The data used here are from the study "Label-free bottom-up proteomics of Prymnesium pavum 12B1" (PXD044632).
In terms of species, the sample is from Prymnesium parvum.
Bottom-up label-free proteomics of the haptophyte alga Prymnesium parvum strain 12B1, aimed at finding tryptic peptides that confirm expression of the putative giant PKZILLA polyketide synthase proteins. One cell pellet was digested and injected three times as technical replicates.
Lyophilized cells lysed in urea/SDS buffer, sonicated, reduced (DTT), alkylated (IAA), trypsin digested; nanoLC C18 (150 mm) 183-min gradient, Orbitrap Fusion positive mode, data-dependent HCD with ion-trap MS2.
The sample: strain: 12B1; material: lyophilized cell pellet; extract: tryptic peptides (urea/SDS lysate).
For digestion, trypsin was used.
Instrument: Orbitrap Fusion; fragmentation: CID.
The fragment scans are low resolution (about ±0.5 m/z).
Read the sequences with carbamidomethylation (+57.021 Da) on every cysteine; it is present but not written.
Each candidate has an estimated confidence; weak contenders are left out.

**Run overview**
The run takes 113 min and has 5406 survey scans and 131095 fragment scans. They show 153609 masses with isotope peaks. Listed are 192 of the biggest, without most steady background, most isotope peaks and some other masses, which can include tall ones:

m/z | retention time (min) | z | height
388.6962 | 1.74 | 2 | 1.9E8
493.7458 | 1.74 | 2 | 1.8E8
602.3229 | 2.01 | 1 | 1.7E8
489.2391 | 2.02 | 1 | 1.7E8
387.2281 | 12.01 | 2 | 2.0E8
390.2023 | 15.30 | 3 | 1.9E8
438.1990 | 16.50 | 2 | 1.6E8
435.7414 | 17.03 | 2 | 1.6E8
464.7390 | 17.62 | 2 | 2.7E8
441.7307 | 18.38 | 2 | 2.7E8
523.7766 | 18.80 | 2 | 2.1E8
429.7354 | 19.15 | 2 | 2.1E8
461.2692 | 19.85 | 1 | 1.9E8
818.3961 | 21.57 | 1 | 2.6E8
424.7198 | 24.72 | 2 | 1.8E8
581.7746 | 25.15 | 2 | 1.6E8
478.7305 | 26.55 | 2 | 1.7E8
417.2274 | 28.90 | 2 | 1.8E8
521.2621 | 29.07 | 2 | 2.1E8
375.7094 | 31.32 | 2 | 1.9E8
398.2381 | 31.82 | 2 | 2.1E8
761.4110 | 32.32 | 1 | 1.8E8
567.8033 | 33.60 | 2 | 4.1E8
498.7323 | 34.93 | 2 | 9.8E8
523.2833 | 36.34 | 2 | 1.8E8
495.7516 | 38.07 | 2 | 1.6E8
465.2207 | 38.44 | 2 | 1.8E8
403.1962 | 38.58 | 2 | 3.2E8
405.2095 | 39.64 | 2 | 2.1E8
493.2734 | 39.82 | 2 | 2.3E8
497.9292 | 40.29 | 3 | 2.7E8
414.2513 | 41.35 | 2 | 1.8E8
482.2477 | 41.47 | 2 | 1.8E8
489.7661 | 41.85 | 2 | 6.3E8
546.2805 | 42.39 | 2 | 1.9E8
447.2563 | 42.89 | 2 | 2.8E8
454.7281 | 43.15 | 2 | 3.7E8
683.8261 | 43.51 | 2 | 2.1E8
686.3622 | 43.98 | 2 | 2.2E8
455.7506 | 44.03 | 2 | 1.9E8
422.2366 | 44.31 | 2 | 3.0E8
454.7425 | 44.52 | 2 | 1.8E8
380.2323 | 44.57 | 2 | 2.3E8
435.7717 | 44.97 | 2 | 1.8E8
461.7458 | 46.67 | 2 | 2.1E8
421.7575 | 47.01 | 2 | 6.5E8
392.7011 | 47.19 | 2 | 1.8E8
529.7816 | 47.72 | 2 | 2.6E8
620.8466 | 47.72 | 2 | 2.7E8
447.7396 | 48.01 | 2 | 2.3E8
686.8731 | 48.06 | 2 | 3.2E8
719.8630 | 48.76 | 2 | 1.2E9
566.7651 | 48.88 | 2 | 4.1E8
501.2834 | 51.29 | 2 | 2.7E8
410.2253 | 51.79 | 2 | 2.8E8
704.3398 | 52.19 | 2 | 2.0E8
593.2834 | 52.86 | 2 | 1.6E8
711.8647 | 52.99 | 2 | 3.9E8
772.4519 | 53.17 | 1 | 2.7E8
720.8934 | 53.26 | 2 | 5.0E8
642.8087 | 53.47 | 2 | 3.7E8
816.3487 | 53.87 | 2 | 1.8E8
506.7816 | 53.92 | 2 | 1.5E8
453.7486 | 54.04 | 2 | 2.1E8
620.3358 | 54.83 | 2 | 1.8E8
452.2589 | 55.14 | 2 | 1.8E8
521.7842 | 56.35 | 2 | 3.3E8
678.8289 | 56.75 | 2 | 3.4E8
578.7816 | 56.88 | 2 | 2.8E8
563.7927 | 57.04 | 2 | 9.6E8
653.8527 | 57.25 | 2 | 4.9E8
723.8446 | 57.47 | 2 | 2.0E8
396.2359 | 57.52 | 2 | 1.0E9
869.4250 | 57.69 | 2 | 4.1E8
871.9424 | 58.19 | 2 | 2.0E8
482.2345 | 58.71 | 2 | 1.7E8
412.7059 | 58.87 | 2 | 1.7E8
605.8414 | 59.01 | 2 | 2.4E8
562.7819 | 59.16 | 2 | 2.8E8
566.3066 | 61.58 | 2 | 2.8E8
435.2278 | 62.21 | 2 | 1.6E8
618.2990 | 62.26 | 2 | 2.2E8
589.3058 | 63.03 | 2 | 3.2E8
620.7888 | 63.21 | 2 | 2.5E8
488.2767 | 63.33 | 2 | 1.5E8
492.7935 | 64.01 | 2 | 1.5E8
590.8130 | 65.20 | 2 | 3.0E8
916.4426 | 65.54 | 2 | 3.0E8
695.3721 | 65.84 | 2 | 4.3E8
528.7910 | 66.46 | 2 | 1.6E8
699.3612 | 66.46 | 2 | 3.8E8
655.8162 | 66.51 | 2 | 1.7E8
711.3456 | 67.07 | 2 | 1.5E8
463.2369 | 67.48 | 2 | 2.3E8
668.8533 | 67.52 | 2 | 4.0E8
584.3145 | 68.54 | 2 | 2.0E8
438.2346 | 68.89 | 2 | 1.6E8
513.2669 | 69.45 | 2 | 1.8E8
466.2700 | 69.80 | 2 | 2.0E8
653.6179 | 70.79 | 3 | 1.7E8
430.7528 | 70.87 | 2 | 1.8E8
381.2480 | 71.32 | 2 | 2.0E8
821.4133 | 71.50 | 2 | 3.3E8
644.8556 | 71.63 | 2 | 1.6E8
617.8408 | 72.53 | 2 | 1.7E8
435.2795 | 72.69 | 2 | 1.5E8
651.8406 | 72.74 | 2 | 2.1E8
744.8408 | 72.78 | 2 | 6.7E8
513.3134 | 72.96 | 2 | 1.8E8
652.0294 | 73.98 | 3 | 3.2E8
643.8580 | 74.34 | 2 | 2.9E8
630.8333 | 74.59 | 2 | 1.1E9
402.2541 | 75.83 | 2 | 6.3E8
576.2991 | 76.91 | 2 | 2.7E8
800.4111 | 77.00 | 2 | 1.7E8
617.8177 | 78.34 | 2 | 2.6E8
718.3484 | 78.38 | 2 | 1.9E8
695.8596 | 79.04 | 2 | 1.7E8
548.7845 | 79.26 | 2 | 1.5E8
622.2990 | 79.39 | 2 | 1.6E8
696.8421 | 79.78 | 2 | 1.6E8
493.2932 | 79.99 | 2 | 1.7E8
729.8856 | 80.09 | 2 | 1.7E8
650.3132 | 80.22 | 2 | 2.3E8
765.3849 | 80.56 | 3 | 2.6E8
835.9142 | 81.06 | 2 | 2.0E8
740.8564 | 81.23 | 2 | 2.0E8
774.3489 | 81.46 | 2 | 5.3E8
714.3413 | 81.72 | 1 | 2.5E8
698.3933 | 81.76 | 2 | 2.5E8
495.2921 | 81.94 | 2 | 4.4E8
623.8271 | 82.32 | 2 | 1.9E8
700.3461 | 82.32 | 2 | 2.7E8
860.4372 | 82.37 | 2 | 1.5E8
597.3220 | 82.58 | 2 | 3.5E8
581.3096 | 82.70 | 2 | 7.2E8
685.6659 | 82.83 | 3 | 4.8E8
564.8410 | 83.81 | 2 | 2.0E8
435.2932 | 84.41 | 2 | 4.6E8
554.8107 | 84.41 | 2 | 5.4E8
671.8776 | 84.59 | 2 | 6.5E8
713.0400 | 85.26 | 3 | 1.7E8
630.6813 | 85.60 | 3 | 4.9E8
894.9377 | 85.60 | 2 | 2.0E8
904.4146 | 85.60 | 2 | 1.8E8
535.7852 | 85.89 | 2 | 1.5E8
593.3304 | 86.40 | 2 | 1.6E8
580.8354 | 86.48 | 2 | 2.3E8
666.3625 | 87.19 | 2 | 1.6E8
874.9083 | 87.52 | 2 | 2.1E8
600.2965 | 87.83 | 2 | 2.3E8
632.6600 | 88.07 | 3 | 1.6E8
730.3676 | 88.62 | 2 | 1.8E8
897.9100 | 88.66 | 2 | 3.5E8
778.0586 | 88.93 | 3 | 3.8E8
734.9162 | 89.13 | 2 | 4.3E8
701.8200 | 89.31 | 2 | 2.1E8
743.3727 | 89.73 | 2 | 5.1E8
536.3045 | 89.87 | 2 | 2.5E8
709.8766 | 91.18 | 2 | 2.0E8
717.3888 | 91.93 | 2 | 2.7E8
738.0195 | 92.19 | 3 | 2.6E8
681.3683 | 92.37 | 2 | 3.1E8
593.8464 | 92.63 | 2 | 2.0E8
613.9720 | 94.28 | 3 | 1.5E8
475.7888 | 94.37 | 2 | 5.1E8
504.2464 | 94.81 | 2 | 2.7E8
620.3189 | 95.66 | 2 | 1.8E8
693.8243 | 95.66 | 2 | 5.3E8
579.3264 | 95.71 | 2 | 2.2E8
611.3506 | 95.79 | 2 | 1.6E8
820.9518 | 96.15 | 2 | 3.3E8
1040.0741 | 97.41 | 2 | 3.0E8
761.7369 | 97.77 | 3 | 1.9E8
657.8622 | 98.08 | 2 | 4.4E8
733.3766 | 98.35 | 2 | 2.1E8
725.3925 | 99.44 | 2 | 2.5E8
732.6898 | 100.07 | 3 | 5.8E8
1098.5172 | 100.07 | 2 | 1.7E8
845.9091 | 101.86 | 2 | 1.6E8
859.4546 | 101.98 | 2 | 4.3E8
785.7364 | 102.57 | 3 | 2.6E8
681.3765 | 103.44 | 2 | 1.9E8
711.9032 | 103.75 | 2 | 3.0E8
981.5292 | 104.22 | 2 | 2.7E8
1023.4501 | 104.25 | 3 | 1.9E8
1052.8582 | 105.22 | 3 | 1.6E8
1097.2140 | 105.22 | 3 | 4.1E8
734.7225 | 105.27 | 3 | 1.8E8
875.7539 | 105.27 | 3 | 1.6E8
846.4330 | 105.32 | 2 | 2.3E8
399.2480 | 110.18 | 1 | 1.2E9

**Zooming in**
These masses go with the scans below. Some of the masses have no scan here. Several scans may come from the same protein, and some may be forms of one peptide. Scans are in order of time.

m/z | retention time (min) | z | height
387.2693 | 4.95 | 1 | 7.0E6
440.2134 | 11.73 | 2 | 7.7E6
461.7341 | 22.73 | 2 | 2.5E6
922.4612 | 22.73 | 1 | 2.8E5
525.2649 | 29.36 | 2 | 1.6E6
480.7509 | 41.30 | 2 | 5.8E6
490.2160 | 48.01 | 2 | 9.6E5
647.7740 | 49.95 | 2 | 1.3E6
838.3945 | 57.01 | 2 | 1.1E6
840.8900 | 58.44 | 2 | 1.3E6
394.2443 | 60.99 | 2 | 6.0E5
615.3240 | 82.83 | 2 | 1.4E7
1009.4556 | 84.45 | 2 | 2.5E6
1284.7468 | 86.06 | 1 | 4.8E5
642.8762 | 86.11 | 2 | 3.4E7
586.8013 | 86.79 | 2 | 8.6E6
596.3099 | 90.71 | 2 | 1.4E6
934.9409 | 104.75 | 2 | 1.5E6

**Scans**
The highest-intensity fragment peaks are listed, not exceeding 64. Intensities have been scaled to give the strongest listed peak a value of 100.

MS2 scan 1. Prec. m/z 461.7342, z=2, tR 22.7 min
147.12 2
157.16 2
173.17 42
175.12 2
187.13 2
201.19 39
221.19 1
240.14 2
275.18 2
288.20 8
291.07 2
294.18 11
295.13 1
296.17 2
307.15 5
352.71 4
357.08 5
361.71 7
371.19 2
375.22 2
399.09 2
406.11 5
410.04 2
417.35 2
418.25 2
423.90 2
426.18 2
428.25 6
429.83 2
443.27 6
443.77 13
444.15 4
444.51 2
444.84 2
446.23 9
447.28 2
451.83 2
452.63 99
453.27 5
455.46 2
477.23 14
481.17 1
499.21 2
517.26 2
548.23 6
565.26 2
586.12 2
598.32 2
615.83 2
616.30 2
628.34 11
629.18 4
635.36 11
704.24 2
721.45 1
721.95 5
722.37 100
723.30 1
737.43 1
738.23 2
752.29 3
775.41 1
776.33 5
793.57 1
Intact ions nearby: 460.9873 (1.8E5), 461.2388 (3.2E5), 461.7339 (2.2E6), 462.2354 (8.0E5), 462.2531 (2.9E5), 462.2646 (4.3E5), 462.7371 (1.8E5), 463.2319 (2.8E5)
Potential peptides: {"SLSSAAVCK": "99%"}
What each peak is:
147.12 → y1
307.15 → y2
406.11 → y3
477.23 → y4
548.23 → y5
635.36 → y6
722.37 → y7
361.71 → y7^2
201.19 → b2
288.20 → b3
446.23 → b5
517.26 → b6
616.30 → b7
776.33 → b8
428.25 → b5-H2O
499.21 → b6-H2O
598.32 → b7-H2O
173.17 → a2
452.63 → precursor-H2O^2
447.28 → b5 iso1
723.30 → y7 iso1

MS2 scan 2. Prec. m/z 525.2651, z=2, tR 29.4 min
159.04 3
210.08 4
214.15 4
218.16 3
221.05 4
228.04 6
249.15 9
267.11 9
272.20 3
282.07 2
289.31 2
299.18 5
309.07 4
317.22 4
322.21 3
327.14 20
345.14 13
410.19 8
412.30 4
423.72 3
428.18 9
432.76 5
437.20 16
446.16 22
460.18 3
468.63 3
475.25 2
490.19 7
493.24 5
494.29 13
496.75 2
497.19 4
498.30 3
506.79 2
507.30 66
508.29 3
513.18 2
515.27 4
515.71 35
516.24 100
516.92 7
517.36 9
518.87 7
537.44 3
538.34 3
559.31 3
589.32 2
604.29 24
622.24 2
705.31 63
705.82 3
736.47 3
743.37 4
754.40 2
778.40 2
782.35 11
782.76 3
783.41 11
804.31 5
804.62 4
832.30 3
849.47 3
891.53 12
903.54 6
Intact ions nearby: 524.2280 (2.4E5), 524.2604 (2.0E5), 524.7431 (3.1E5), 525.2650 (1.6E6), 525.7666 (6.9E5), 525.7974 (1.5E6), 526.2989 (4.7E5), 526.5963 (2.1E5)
Potential peptides: {"GTSVTSPMAAK": "99%"}
What each peak is:
289.31 → y3
604.29 → y6
705.31 → y7
891.53 → y9
159.04 → b2
345.14 → b4
446.16 → b5
832.30 → b9
903.54 → b10
272.20 → y3-NH3
437.20 → y9-H2O^2
228.04 → b3-H2O
327.14 → b4-H2O
428.18 → b5-H2O
515.27 → b6-H2O
743.37 → b8-H2O
317.22 → a4
516.24 → precursor-H2O^2

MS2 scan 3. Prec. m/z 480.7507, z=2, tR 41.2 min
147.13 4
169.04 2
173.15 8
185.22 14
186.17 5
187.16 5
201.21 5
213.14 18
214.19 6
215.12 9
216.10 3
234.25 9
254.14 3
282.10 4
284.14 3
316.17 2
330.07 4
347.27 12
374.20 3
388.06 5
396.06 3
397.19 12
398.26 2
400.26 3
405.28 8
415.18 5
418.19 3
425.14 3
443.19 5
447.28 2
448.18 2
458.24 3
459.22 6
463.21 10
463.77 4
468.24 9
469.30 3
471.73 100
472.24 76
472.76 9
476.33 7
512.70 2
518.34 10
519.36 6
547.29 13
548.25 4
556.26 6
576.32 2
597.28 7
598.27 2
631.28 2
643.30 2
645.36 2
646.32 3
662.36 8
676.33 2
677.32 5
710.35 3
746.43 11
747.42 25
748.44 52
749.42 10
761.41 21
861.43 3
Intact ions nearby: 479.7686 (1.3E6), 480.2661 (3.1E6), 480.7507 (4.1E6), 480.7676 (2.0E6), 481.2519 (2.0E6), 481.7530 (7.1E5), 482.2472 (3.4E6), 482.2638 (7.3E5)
Potential peptides: {"VDDILSGNK": "99%"}
What each peak is:
147.13 → y1
405.28 → y4
518.34 → y5
631.28 → y6
746.43 → y7
861.43 → y8
215.12 → b2
330.07 → b3
443.19 → b4
556.26 → b5
643.30 → b6
425.14 → b4-H2O
187.16 → a2
471.73 → precursor-H2O^2

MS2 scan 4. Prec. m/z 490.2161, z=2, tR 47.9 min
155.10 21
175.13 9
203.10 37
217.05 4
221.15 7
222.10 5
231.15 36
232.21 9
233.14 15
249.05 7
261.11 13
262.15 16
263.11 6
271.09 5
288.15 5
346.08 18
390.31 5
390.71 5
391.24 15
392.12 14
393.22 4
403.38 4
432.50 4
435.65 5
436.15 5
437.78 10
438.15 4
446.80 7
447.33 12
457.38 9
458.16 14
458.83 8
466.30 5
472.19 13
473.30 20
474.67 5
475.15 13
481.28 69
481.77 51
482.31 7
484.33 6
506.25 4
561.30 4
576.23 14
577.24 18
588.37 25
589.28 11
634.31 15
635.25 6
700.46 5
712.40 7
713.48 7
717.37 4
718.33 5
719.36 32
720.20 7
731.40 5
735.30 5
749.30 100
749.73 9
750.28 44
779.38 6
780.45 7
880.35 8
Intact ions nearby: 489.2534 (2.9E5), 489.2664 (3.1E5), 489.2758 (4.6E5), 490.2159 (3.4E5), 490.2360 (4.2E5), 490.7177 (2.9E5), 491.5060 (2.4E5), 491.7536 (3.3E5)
Potential peptides: {"VMDGWESR": "99%"}
What each peak is:
175.13 → y1
262.15 → y2
391.24 → y3
577.24 → y4
634.31 → y5
749.30 → y6
880.35 → y7
231.15 → b2
346.08 → b3
589.28 → b5
718.33 → b6
731.40 → y6-H2O
203.10 → a2
561.30 → a5
481.28 → precursor-H2O^2
635.25 → y5 iso1

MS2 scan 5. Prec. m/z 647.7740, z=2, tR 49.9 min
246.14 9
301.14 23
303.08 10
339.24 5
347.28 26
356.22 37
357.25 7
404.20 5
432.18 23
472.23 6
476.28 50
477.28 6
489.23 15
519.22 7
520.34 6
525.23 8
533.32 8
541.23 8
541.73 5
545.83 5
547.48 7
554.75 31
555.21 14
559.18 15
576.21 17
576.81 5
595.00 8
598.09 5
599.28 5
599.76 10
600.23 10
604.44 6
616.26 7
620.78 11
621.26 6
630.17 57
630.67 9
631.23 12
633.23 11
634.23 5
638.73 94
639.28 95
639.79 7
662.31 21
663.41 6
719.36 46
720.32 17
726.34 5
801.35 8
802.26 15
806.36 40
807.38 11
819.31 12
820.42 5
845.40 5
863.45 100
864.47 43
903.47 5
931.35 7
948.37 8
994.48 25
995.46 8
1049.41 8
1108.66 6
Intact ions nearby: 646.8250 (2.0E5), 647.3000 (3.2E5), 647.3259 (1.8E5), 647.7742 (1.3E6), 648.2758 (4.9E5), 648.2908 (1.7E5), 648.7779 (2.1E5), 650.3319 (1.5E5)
Potential peptides: {"GENMGSGWETAR": "99%"}
What each peak is:
246.14 → y2
347.28 → y3
476.28 → y4
662.31 → y5
719.36 → y6
806.36 → y7
863.45 → y8
994.48 → y9
554.75 → y10^2
301.14 → b3
432.18 → b4
489.23 → b5
576.21 → b6
633.23 → b7
819.31 → b8
948.37 → b9
1049.41 → b10
845.40 → y8-H2O
472.23 → b5-NH3
559.18 → b6-NH3
616.26 → b7-NH3
801.35 → b8-H2O
802.26 → b8-NH3
931.35 → b9-NH3
404.20 → a4
638.73 → precursor-H2O^2
477.28 → y4 iso1
634.23 → b7 iso1
663.41 → y5 iso1
720.32 → y6 iso1
807.38 → y7 iso1
820.42 → b8 iso1
864.47 → y8 iso1
995.46 → y9 iso1

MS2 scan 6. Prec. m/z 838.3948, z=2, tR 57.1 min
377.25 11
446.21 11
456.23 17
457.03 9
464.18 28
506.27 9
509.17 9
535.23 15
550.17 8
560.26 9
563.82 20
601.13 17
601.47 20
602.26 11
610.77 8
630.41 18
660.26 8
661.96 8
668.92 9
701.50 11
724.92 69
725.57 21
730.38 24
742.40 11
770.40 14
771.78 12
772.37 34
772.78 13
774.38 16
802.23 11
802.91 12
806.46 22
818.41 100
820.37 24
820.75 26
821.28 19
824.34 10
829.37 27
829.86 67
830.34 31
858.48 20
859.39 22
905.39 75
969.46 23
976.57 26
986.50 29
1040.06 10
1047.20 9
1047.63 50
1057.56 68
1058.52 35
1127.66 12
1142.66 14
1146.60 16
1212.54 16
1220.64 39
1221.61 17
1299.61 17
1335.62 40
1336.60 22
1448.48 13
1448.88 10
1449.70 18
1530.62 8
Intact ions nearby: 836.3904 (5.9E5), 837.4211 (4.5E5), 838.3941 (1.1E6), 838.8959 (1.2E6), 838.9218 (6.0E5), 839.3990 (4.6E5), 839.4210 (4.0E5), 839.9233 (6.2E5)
Potential peptides: {"NILDYAQQEHSTEK": "99%"}
What each peak is:
377.25 → y3
464.18 → y4
730.38 → y6
858.48 → y7
986.50 → y8
1057.56 → y9
1220.64 → y10
610.77 → y10^2
1335.62 → y11
724.92 → y12^2
456.23 → b4
818.41 → b7
1212.54 → b10
1299.61 → b11
446.21 → y4-H2O
969.46 → y8-NH3
772.37 → y13-H2O^2
601.47 → y5 or b5-H2O
829.86 → precursor-H2O^2
830.34 → precursor-NH3^2
1058.52 → y9 iso1
1221.61 → y10 iso1
1336.60 → y11 iso1

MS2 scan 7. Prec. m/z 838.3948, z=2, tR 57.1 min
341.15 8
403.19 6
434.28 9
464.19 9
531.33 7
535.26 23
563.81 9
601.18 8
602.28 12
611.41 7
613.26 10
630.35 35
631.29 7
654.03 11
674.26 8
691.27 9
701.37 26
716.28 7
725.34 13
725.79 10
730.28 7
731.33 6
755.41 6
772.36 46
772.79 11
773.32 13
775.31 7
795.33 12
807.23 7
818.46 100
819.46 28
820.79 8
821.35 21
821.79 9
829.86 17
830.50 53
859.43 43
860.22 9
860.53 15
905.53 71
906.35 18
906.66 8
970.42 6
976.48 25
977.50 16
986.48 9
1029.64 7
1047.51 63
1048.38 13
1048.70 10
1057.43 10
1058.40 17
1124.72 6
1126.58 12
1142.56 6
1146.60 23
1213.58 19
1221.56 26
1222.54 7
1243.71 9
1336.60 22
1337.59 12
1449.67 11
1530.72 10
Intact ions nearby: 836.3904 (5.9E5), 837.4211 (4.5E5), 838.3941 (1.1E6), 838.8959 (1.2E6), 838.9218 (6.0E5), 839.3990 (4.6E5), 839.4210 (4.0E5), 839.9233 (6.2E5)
The same precursor as scan 6 and at about the same time. Recurring here: that scan's b7, y4, y6, y8 and y9.
Potential peptides: {"NILDYAQQEHSTEK": "99%"}
What each peak is:
464.19 → y4
730.28 → y6
986.48 → y8
1057.43 → y9
341.15 → b3
818.46 → b7
772.36 → y13-H2O^2
602.28 → b5-NH3
1058.40 → b9-NH3
819.46 → b7 iso1

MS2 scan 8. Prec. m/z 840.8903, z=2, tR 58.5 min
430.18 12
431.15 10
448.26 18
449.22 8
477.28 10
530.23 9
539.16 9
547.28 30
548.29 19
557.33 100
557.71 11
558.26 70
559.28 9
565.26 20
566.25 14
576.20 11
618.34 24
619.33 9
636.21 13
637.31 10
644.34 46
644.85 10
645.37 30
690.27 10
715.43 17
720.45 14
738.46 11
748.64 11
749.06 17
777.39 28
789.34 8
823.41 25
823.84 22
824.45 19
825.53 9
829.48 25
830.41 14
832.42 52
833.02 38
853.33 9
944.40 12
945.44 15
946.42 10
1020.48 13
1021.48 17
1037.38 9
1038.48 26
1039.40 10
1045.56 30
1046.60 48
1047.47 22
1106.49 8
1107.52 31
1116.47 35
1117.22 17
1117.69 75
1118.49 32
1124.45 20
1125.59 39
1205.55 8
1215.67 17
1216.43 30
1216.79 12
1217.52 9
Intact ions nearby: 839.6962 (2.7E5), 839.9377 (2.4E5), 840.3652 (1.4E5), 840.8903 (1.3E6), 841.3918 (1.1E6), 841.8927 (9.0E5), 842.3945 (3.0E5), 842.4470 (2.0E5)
Potential peptides: {"SAGSYVATDNASPLDGR": "99%"}
What each peak is:
557.33 → y5
644.34 → y6
715.43 → y7
829.48 → y8
944.40 → y9
1045.56 → y10
1116.47 → y11
1215.67 → y12
565.26 → b6
636.21 → b7
1037.38 → b11
1124.45 → b12
448.26 → b5-H2O
547.28 → b6-H2O
618.34 → b7-H2O
1106.49 → b12-H2O
619.33 → b7-H2O iso1
830.41 → y8 iso1

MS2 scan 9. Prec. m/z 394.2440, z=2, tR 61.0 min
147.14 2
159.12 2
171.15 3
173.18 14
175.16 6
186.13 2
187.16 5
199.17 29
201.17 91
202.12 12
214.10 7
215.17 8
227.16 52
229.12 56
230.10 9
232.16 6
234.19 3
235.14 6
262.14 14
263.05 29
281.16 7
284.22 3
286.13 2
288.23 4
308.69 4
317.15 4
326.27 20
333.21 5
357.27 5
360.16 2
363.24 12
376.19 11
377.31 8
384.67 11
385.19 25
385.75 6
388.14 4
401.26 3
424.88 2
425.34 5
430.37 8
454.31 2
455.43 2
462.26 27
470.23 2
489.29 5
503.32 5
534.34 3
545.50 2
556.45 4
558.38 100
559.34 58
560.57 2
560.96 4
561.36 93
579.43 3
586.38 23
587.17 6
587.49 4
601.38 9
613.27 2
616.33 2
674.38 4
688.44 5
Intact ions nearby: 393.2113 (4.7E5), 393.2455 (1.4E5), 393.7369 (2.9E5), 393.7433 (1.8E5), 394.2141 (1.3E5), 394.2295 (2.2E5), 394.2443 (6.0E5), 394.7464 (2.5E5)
Potential peptides: {"LLVVMGR": "99%"}
What each peak is:
175.16 → y1
232.16 → y2
363.24 → y3
462.26 → y4
561.36 → y5
674.38 → y6
227.16 → b2
326.27 → b3
425.34 → b4
556.45 → b5
214.10 → y2-H2O
215.17 → y2-NH3
199.17 → a2
385.19 → precursor-H2O^2

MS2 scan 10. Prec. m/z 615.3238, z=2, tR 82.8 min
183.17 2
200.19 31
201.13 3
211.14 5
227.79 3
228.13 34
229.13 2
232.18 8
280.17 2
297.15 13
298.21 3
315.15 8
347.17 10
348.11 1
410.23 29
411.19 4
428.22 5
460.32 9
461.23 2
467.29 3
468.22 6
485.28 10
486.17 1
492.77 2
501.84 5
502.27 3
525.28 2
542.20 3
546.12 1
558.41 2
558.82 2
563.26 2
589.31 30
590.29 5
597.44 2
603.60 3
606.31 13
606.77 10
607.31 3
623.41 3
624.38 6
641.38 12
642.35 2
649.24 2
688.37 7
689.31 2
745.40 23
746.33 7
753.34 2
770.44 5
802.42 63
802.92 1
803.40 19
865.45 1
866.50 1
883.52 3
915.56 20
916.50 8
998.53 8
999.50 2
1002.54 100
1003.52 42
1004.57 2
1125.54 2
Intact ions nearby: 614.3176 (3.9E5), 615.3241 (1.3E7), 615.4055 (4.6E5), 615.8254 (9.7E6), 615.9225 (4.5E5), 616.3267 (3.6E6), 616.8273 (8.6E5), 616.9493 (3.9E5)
Potential peptides: {"NISLGGVELDGR": "99%"}
What each peak is:
232.18 → y2
347.17 → y3
460.32 → y4
589.31 → y5
688.37 → y6
745.40 → y7
802.42 → y8
915.56 → y9
1002.54 → y10
501.84 → y10^2
558.41 → y11^2
228.13 → b2
315.15 → b3
428.22 → b4
485.28 → b5
542.20 → b6
641.38 → b7
770.44 → b8
883.52 → b9
998.53 → b10
211.14 → b2-NH3
297.15 → b3-H2O
410.23 → b4-H2O
467.29 → b5-H2O
468.22 → b5-NH3
525.28 → b6-NH3
623.41 → b7-H2O
624.38 → b7-NH3
865.45 → b9-H2O
200.19 → a2
606.31 → precursor-H2O^2
461.23 → y4 iso1
486.17 → b5 iso1
590.29 → y5 iso1
642.35 → b7 iso1
689.31 → y6 iso1
746.33 → y7 iso1
916.50 → y9 iso1
999.50 → b10 iso1
1003.52 → y10 iso1

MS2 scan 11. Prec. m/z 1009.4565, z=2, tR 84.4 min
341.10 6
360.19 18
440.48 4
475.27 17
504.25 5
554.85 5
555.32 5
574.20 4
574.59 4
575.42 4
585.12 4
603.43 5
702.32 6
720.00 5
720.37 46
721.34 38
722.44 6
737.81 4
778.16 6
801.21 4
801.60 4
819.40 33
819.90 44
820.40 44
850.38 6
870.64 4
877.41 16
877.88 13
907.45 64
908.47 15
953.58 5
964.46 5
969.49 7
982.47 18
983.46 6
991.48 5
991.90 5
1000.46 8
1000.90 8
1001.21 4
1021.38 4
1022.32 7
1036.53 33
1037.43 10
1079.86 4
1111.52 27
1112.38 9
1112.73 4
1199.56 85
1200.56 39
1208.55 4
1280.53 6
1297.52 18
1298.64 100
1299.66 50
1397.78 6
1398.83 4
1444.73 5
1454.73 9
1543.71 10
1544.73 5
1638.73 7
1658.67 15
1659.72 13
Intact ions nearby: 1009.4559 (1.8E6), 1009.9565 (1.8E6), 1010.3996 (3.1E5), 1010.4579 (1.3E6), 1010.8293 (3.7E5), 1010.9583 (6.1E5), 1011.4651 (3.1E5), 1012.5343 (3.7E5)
Potential peptides: {"YTDPSGVVYEGEFVDGQR": "99%"}
What each peak is:
360.19 → y3
475.27 → y4
574.20 → y5
850.38 → y7
907.45 → y8
1036.53 → y9
1199.56 → y10
1298.64 → y11
1397.78 → y12
1454.73 → y13
1638.73 → y15
819.90 → y15^2
877.41 → y16^2
720.37 → b7
819.40 → b8
982.47 → b9
1111.52 → b10
1297.52 → b12
1444.73 → b13
1543.71 → b14
1658.67 → b15
702.32 → b7-H2O
964.46 → b9-H2O
1000.46 → precursor-H2O^2
908.47 → y8 iso1
983.46 → b9 iso1
1037.43 → y9 iso1
1112.38 → b10 iso1
1200.56 → y10 iso1
1299.66 → y11 iso1
1398.83 → y12 iso1
1544.73 → b14 iso1
1659.72 → b15 iso1

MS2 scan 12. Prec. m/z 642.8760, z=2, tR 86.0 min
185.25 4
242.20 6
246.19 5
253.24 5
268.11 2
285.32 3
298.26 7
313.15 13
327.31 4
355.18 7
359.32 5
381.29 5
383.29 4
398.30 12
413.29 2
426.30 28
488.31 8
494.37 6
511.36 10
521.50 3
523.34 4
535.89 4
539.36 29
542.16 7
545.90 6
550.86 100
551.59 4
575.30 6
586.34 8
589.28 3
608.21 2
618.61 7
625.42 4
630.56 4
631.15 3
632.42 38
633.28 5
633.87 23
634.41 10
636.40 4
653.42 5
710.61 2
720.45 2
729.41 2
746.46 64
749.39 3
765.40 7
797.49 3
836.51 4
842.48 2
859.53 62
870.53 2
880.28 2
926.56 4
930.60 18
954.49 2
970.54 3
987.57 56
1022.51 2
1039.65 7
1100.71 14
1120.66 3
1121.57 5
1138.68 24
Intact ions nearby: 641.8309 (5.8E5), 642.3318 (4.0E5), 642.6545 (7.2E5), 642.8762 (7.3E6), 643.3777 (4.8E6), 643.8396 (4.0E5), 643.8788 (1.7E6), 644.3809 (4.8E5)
Potential peptides: {"LALGALNGSELVK": "99%"}
What each peak is:
246.19 → y2
359.32 → y3
488.31 → y4
575.30 → y5
632.42 → y6
746.46 → y7
859.53 → y8
930.60 → y9
987.57 → y10
494.37 → y10^2
1100.71 → y11
550.86 → y11^2
586.34 → y12^2
185.25 → b2
298.26 → b3
355.18 → b4
426.30 → b5
539.36 → b6
653.42 → b7
797.49 → b9
926.56 → b10
1039.65 → b11
1138.68 → b12
729.41 → y7-NH3
842.48 → y8-NH3
970.54 → y10-NH3
521.50 → b6-H2O
636.40 → b7-NH3
1022.51 → b11-NH3
1120.66 → b12-H2O
1121.57 → b12-NH3
327.31 → a4
398.30 → a5
511.36 → a6
625.42 → a7
633.87 → precursor-H2O^2
633.28 → y6 iso1

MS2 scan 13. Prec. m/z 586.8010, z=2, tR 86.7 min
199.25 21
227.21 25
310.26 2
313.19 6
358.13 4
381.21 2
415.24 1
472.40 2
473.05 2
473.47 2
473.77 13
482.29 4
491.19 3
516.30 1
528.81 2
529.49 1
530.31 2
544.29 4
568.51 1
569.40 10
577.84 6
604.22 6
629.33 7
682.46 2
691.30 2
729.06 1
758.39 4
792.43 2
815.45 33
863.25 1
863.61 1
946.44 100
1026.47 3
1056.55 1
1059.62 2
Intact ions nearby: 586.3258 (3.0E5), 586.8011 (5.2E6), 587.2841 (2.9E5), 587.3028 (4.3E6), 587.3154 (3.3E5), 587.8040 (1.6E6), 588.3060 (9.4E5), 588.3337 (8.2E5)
Potential peptides: {"LLMGEFTAYK": "99%"}
What each peak is:
310.26 → y2
381.21 → y3
482.29 → y4
629.33 → y5
758.39 → y6
815.45 → y7
946.44 → y8
473.77 → y8^2
1059.62 → y9
530.31 → y9^2
227.21 → b2
358.13 → b3
415.24 → b4
544.29 → b5
691.30 → b6
792.43 → b7
1026.47 → b9
199.25 → a2
577.84 → precursor-H2O^2

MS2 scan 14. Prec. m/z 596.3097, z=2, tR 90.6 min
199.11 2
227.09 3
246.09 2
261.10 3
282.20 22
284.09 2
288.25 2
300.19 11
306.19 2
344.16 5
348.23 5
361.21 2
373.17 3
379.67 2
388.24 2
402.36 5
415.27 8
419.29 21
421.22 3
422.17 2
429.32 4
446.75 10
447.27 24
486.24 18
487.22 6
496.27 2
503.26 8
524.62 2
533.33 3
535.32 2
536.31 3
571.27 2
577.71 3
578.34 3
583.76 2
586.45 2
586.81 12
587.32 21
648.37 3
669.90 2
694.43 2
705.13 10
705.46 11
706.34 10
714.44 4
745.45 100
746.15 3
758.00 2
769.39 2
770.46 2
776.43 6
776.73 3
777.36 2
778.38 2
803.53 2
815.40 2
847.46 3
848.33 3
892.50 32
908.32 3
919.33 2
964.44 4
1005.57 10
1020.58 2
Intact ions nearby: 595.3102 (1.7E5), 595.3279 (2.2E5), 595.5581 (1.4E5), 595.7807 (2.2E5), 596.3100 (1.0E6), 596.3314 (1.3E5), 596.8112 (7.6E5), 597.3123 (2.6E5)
Potential peptides: {"VSIFPDGGIMR": "99%"}
What each peak is:
306.19 → y2
419.29 → y3
533.33 → y5
648.37 → y6
745.45 → y7
892.50 → y8
446.75 → y8^2
1005.57 → y9
503.26 → y9^2
300.19 → b3
447.27 → b4
282.20 → b3-H2O
429.32 → b4-H2O
587.32 → precursor-H2O^2

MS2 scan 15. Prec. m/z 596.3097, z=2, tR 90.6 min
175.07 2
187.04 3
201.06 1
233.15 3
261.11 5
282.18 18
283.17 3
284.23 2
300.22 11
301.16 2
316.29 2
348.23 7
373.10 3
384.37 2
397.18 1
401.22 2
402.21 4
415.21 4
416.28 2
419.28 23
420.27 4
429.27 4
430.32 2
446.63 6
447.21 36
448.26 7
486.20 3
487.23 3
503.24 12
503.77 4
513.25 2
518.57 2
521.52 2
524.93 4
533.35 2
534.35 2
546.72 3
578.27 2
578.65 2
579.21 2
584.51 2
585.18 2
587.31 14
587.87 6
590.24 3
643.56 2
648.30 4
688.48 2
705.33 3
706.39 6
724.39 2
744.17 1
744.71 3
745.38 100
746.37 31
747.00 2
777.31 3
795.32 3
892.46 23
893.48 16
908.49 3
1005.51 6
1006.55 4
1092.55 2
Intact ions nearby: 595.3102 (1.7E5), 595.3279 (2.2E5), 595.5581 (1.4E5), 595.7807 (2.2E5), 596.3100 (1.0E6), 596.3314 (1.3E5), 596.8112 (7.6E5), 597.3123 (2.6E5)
Same precursor as scan 14 and at about the same time. The peaks in common include that scan's b3, b4, y3, y6, y7, y8, y9 and y9^2.
Potential peptides: {"VSIFPDGGIMR": "99%"}
What each peak is:
419.28 → y3
648.30 → y6
745.38 → y7
892.46 → y8
1005.51 → y9
503.24 → y9^2
1092.55 → y10
187.04 → b2
300.22 → b3
447.21 → b4
402.21 → y3-NH3
282.18 → b3-H2O
429.27 → b4-H2O
587.31 → precursor-H2O^2
420.27 → y3 iso1
448.26 → b4 iso1
746.37 → y7 iso1
893.48 → y8 iso1
1006.55 → y9 iso1

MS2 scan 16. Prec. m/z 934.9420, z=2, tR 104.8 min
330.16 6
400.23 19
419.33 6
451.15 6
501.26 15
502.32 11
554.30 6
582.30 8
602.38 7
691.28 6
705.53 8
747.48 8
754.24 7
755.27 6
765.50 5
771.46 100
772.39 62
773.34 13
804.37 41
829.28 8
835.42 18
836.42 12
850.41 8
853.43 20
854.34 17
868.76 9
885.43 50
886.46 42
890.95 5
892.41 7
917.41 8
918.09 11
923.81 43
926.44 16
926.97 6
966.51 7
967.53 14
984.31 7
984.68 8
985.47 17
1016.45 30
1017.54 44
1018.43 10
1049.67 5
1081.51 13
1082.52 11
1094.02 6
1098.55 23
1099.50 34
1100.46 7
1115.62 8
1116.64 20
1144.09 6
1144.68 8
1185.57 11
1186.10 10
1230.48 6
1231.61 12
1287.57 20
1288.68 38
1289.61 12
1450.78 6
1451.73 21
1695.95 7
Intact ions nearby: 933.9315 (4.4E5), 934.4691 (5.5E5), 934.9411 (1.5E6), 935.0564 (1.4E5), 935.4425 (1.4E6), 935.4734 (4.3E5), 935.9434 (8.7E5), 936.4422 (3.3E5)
Potential peptides: {"LSFAYGDVMNPGDDLVR": "99%"}
What each peak is:
502.32 → y4
771.46 → y7
885.43 → y8
1016.45 → y9
1115.62 → y10
1230.48 → y11
1287.57 → y12
1450.78 → y13
419.33 → b4
582.30 → b5
853.43 → b8
984.31 → b9
1098.55 → b10
330.16 → b3-H2O
835.42 → b8-H2O
966.51 → b9-H2O
1081.51 → b10-NH3
554.30 → a5
772.39 → y7 iso1
836.42 → b8-H2O iso1

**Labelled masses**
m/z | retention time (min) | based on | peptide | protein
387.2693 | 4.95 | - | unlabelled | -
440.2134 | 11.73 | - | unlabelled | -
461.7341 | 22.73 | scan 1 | SLSSAAVCK | Myosin motor domain-containing protein (A0AB34IPD0)
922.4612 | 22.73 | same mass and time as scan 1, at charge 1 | SLSSAAVCK | Myosin motor domain-containing protein (A0AB34IPD0)
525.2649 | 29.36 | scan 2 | GTSVTSPMAAK | Myosin motor domain-containing protein (A0AB34IPD0)
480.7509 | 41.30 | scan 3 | VDDILSGNK | monogalactosyldiacylglycerol synthase (A0AB34IUY2)
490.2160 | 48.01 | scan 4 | VMDGWESR | Allantoicase domain-containing protein (A0AB34JAF7)
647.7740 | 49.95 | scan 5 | GENMGSGWETAR | Allantoicase domain-containing protein (A0AB34JAF7)
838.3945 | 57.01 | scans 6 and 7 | NILDYAQQEHSTEK | Myosin motor domain-containing protein (A0AB34IPD0)
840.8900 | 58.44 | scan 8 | SAGSYVATDNASPLDGR | Ubiquinol oxidase (A0AB34K6T3)
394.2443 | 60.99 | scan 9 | LLVVMGR | monogalactosyldiacylglycerol synthase (A0AB34IUY2)
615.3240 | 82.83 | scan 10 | NISLGGVELDGR | a variant or close relative of Crinkler (CRN) family protein (A0AB34IUX1)
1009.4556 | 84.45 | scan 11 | YTDPSGVVYEGEFVDGQR | Myosin motor domain-containing protein (A0AB34IPD0)
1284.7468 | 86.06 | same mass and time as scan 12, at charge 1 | LALGALNGSELVK | a variant or close relative of Crinkler (CRN) family protein (A0AB34IUX1)
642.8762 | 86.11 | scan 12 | LALGALNGSELVK | a variant or close relative of Crinkler (CRN) family protein (A0AB34IUX1)
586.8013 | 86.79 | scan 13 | LLMGEFTAYK | a variant or close relative of Crinkler (CRN) family protein (A0AB34IUX1)
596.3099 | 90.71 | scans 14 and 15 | VSIFPDGGIMR | Allantoicase domain-containing protein (A0AB34JAF7)
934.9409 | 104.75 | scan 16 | LSFAYGDVMNPGDDLVR | Myosin motor domain-containing protein (A0AB34IPD0)

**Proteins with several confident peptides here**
- Scans 1, 2, 6, 7, 11 and 16: 5 peptides of Myosin motor domain-containing protein (AB1Y20_010655, A0AB34IPD0). These scans cover residues 59-75, 712-734, 828-838 and 1021-1038 of its 1067 residues.
- Scans 3 and 9: 2 peptides of monogalactosyldiacylglycerol synthase (AB1Y20_007868, A0AB34IUY2). These scans cover residues 413-419 and 512-520 of its 558 residues.
- Scans 4, 5, 14 and 15: 3 peptides of Allantoicase domain-containing protein (AB1Y20_002903, A0AB34JAF7). These scans cover residues 100-107, 307-318 and 432-442 of its 457 residues.
- Scans 10, 12 and 13: 3 peptides of Crinkler (CRN) family protein (AB1Y20_007406, A0AB34IUX1) or of its close relatives.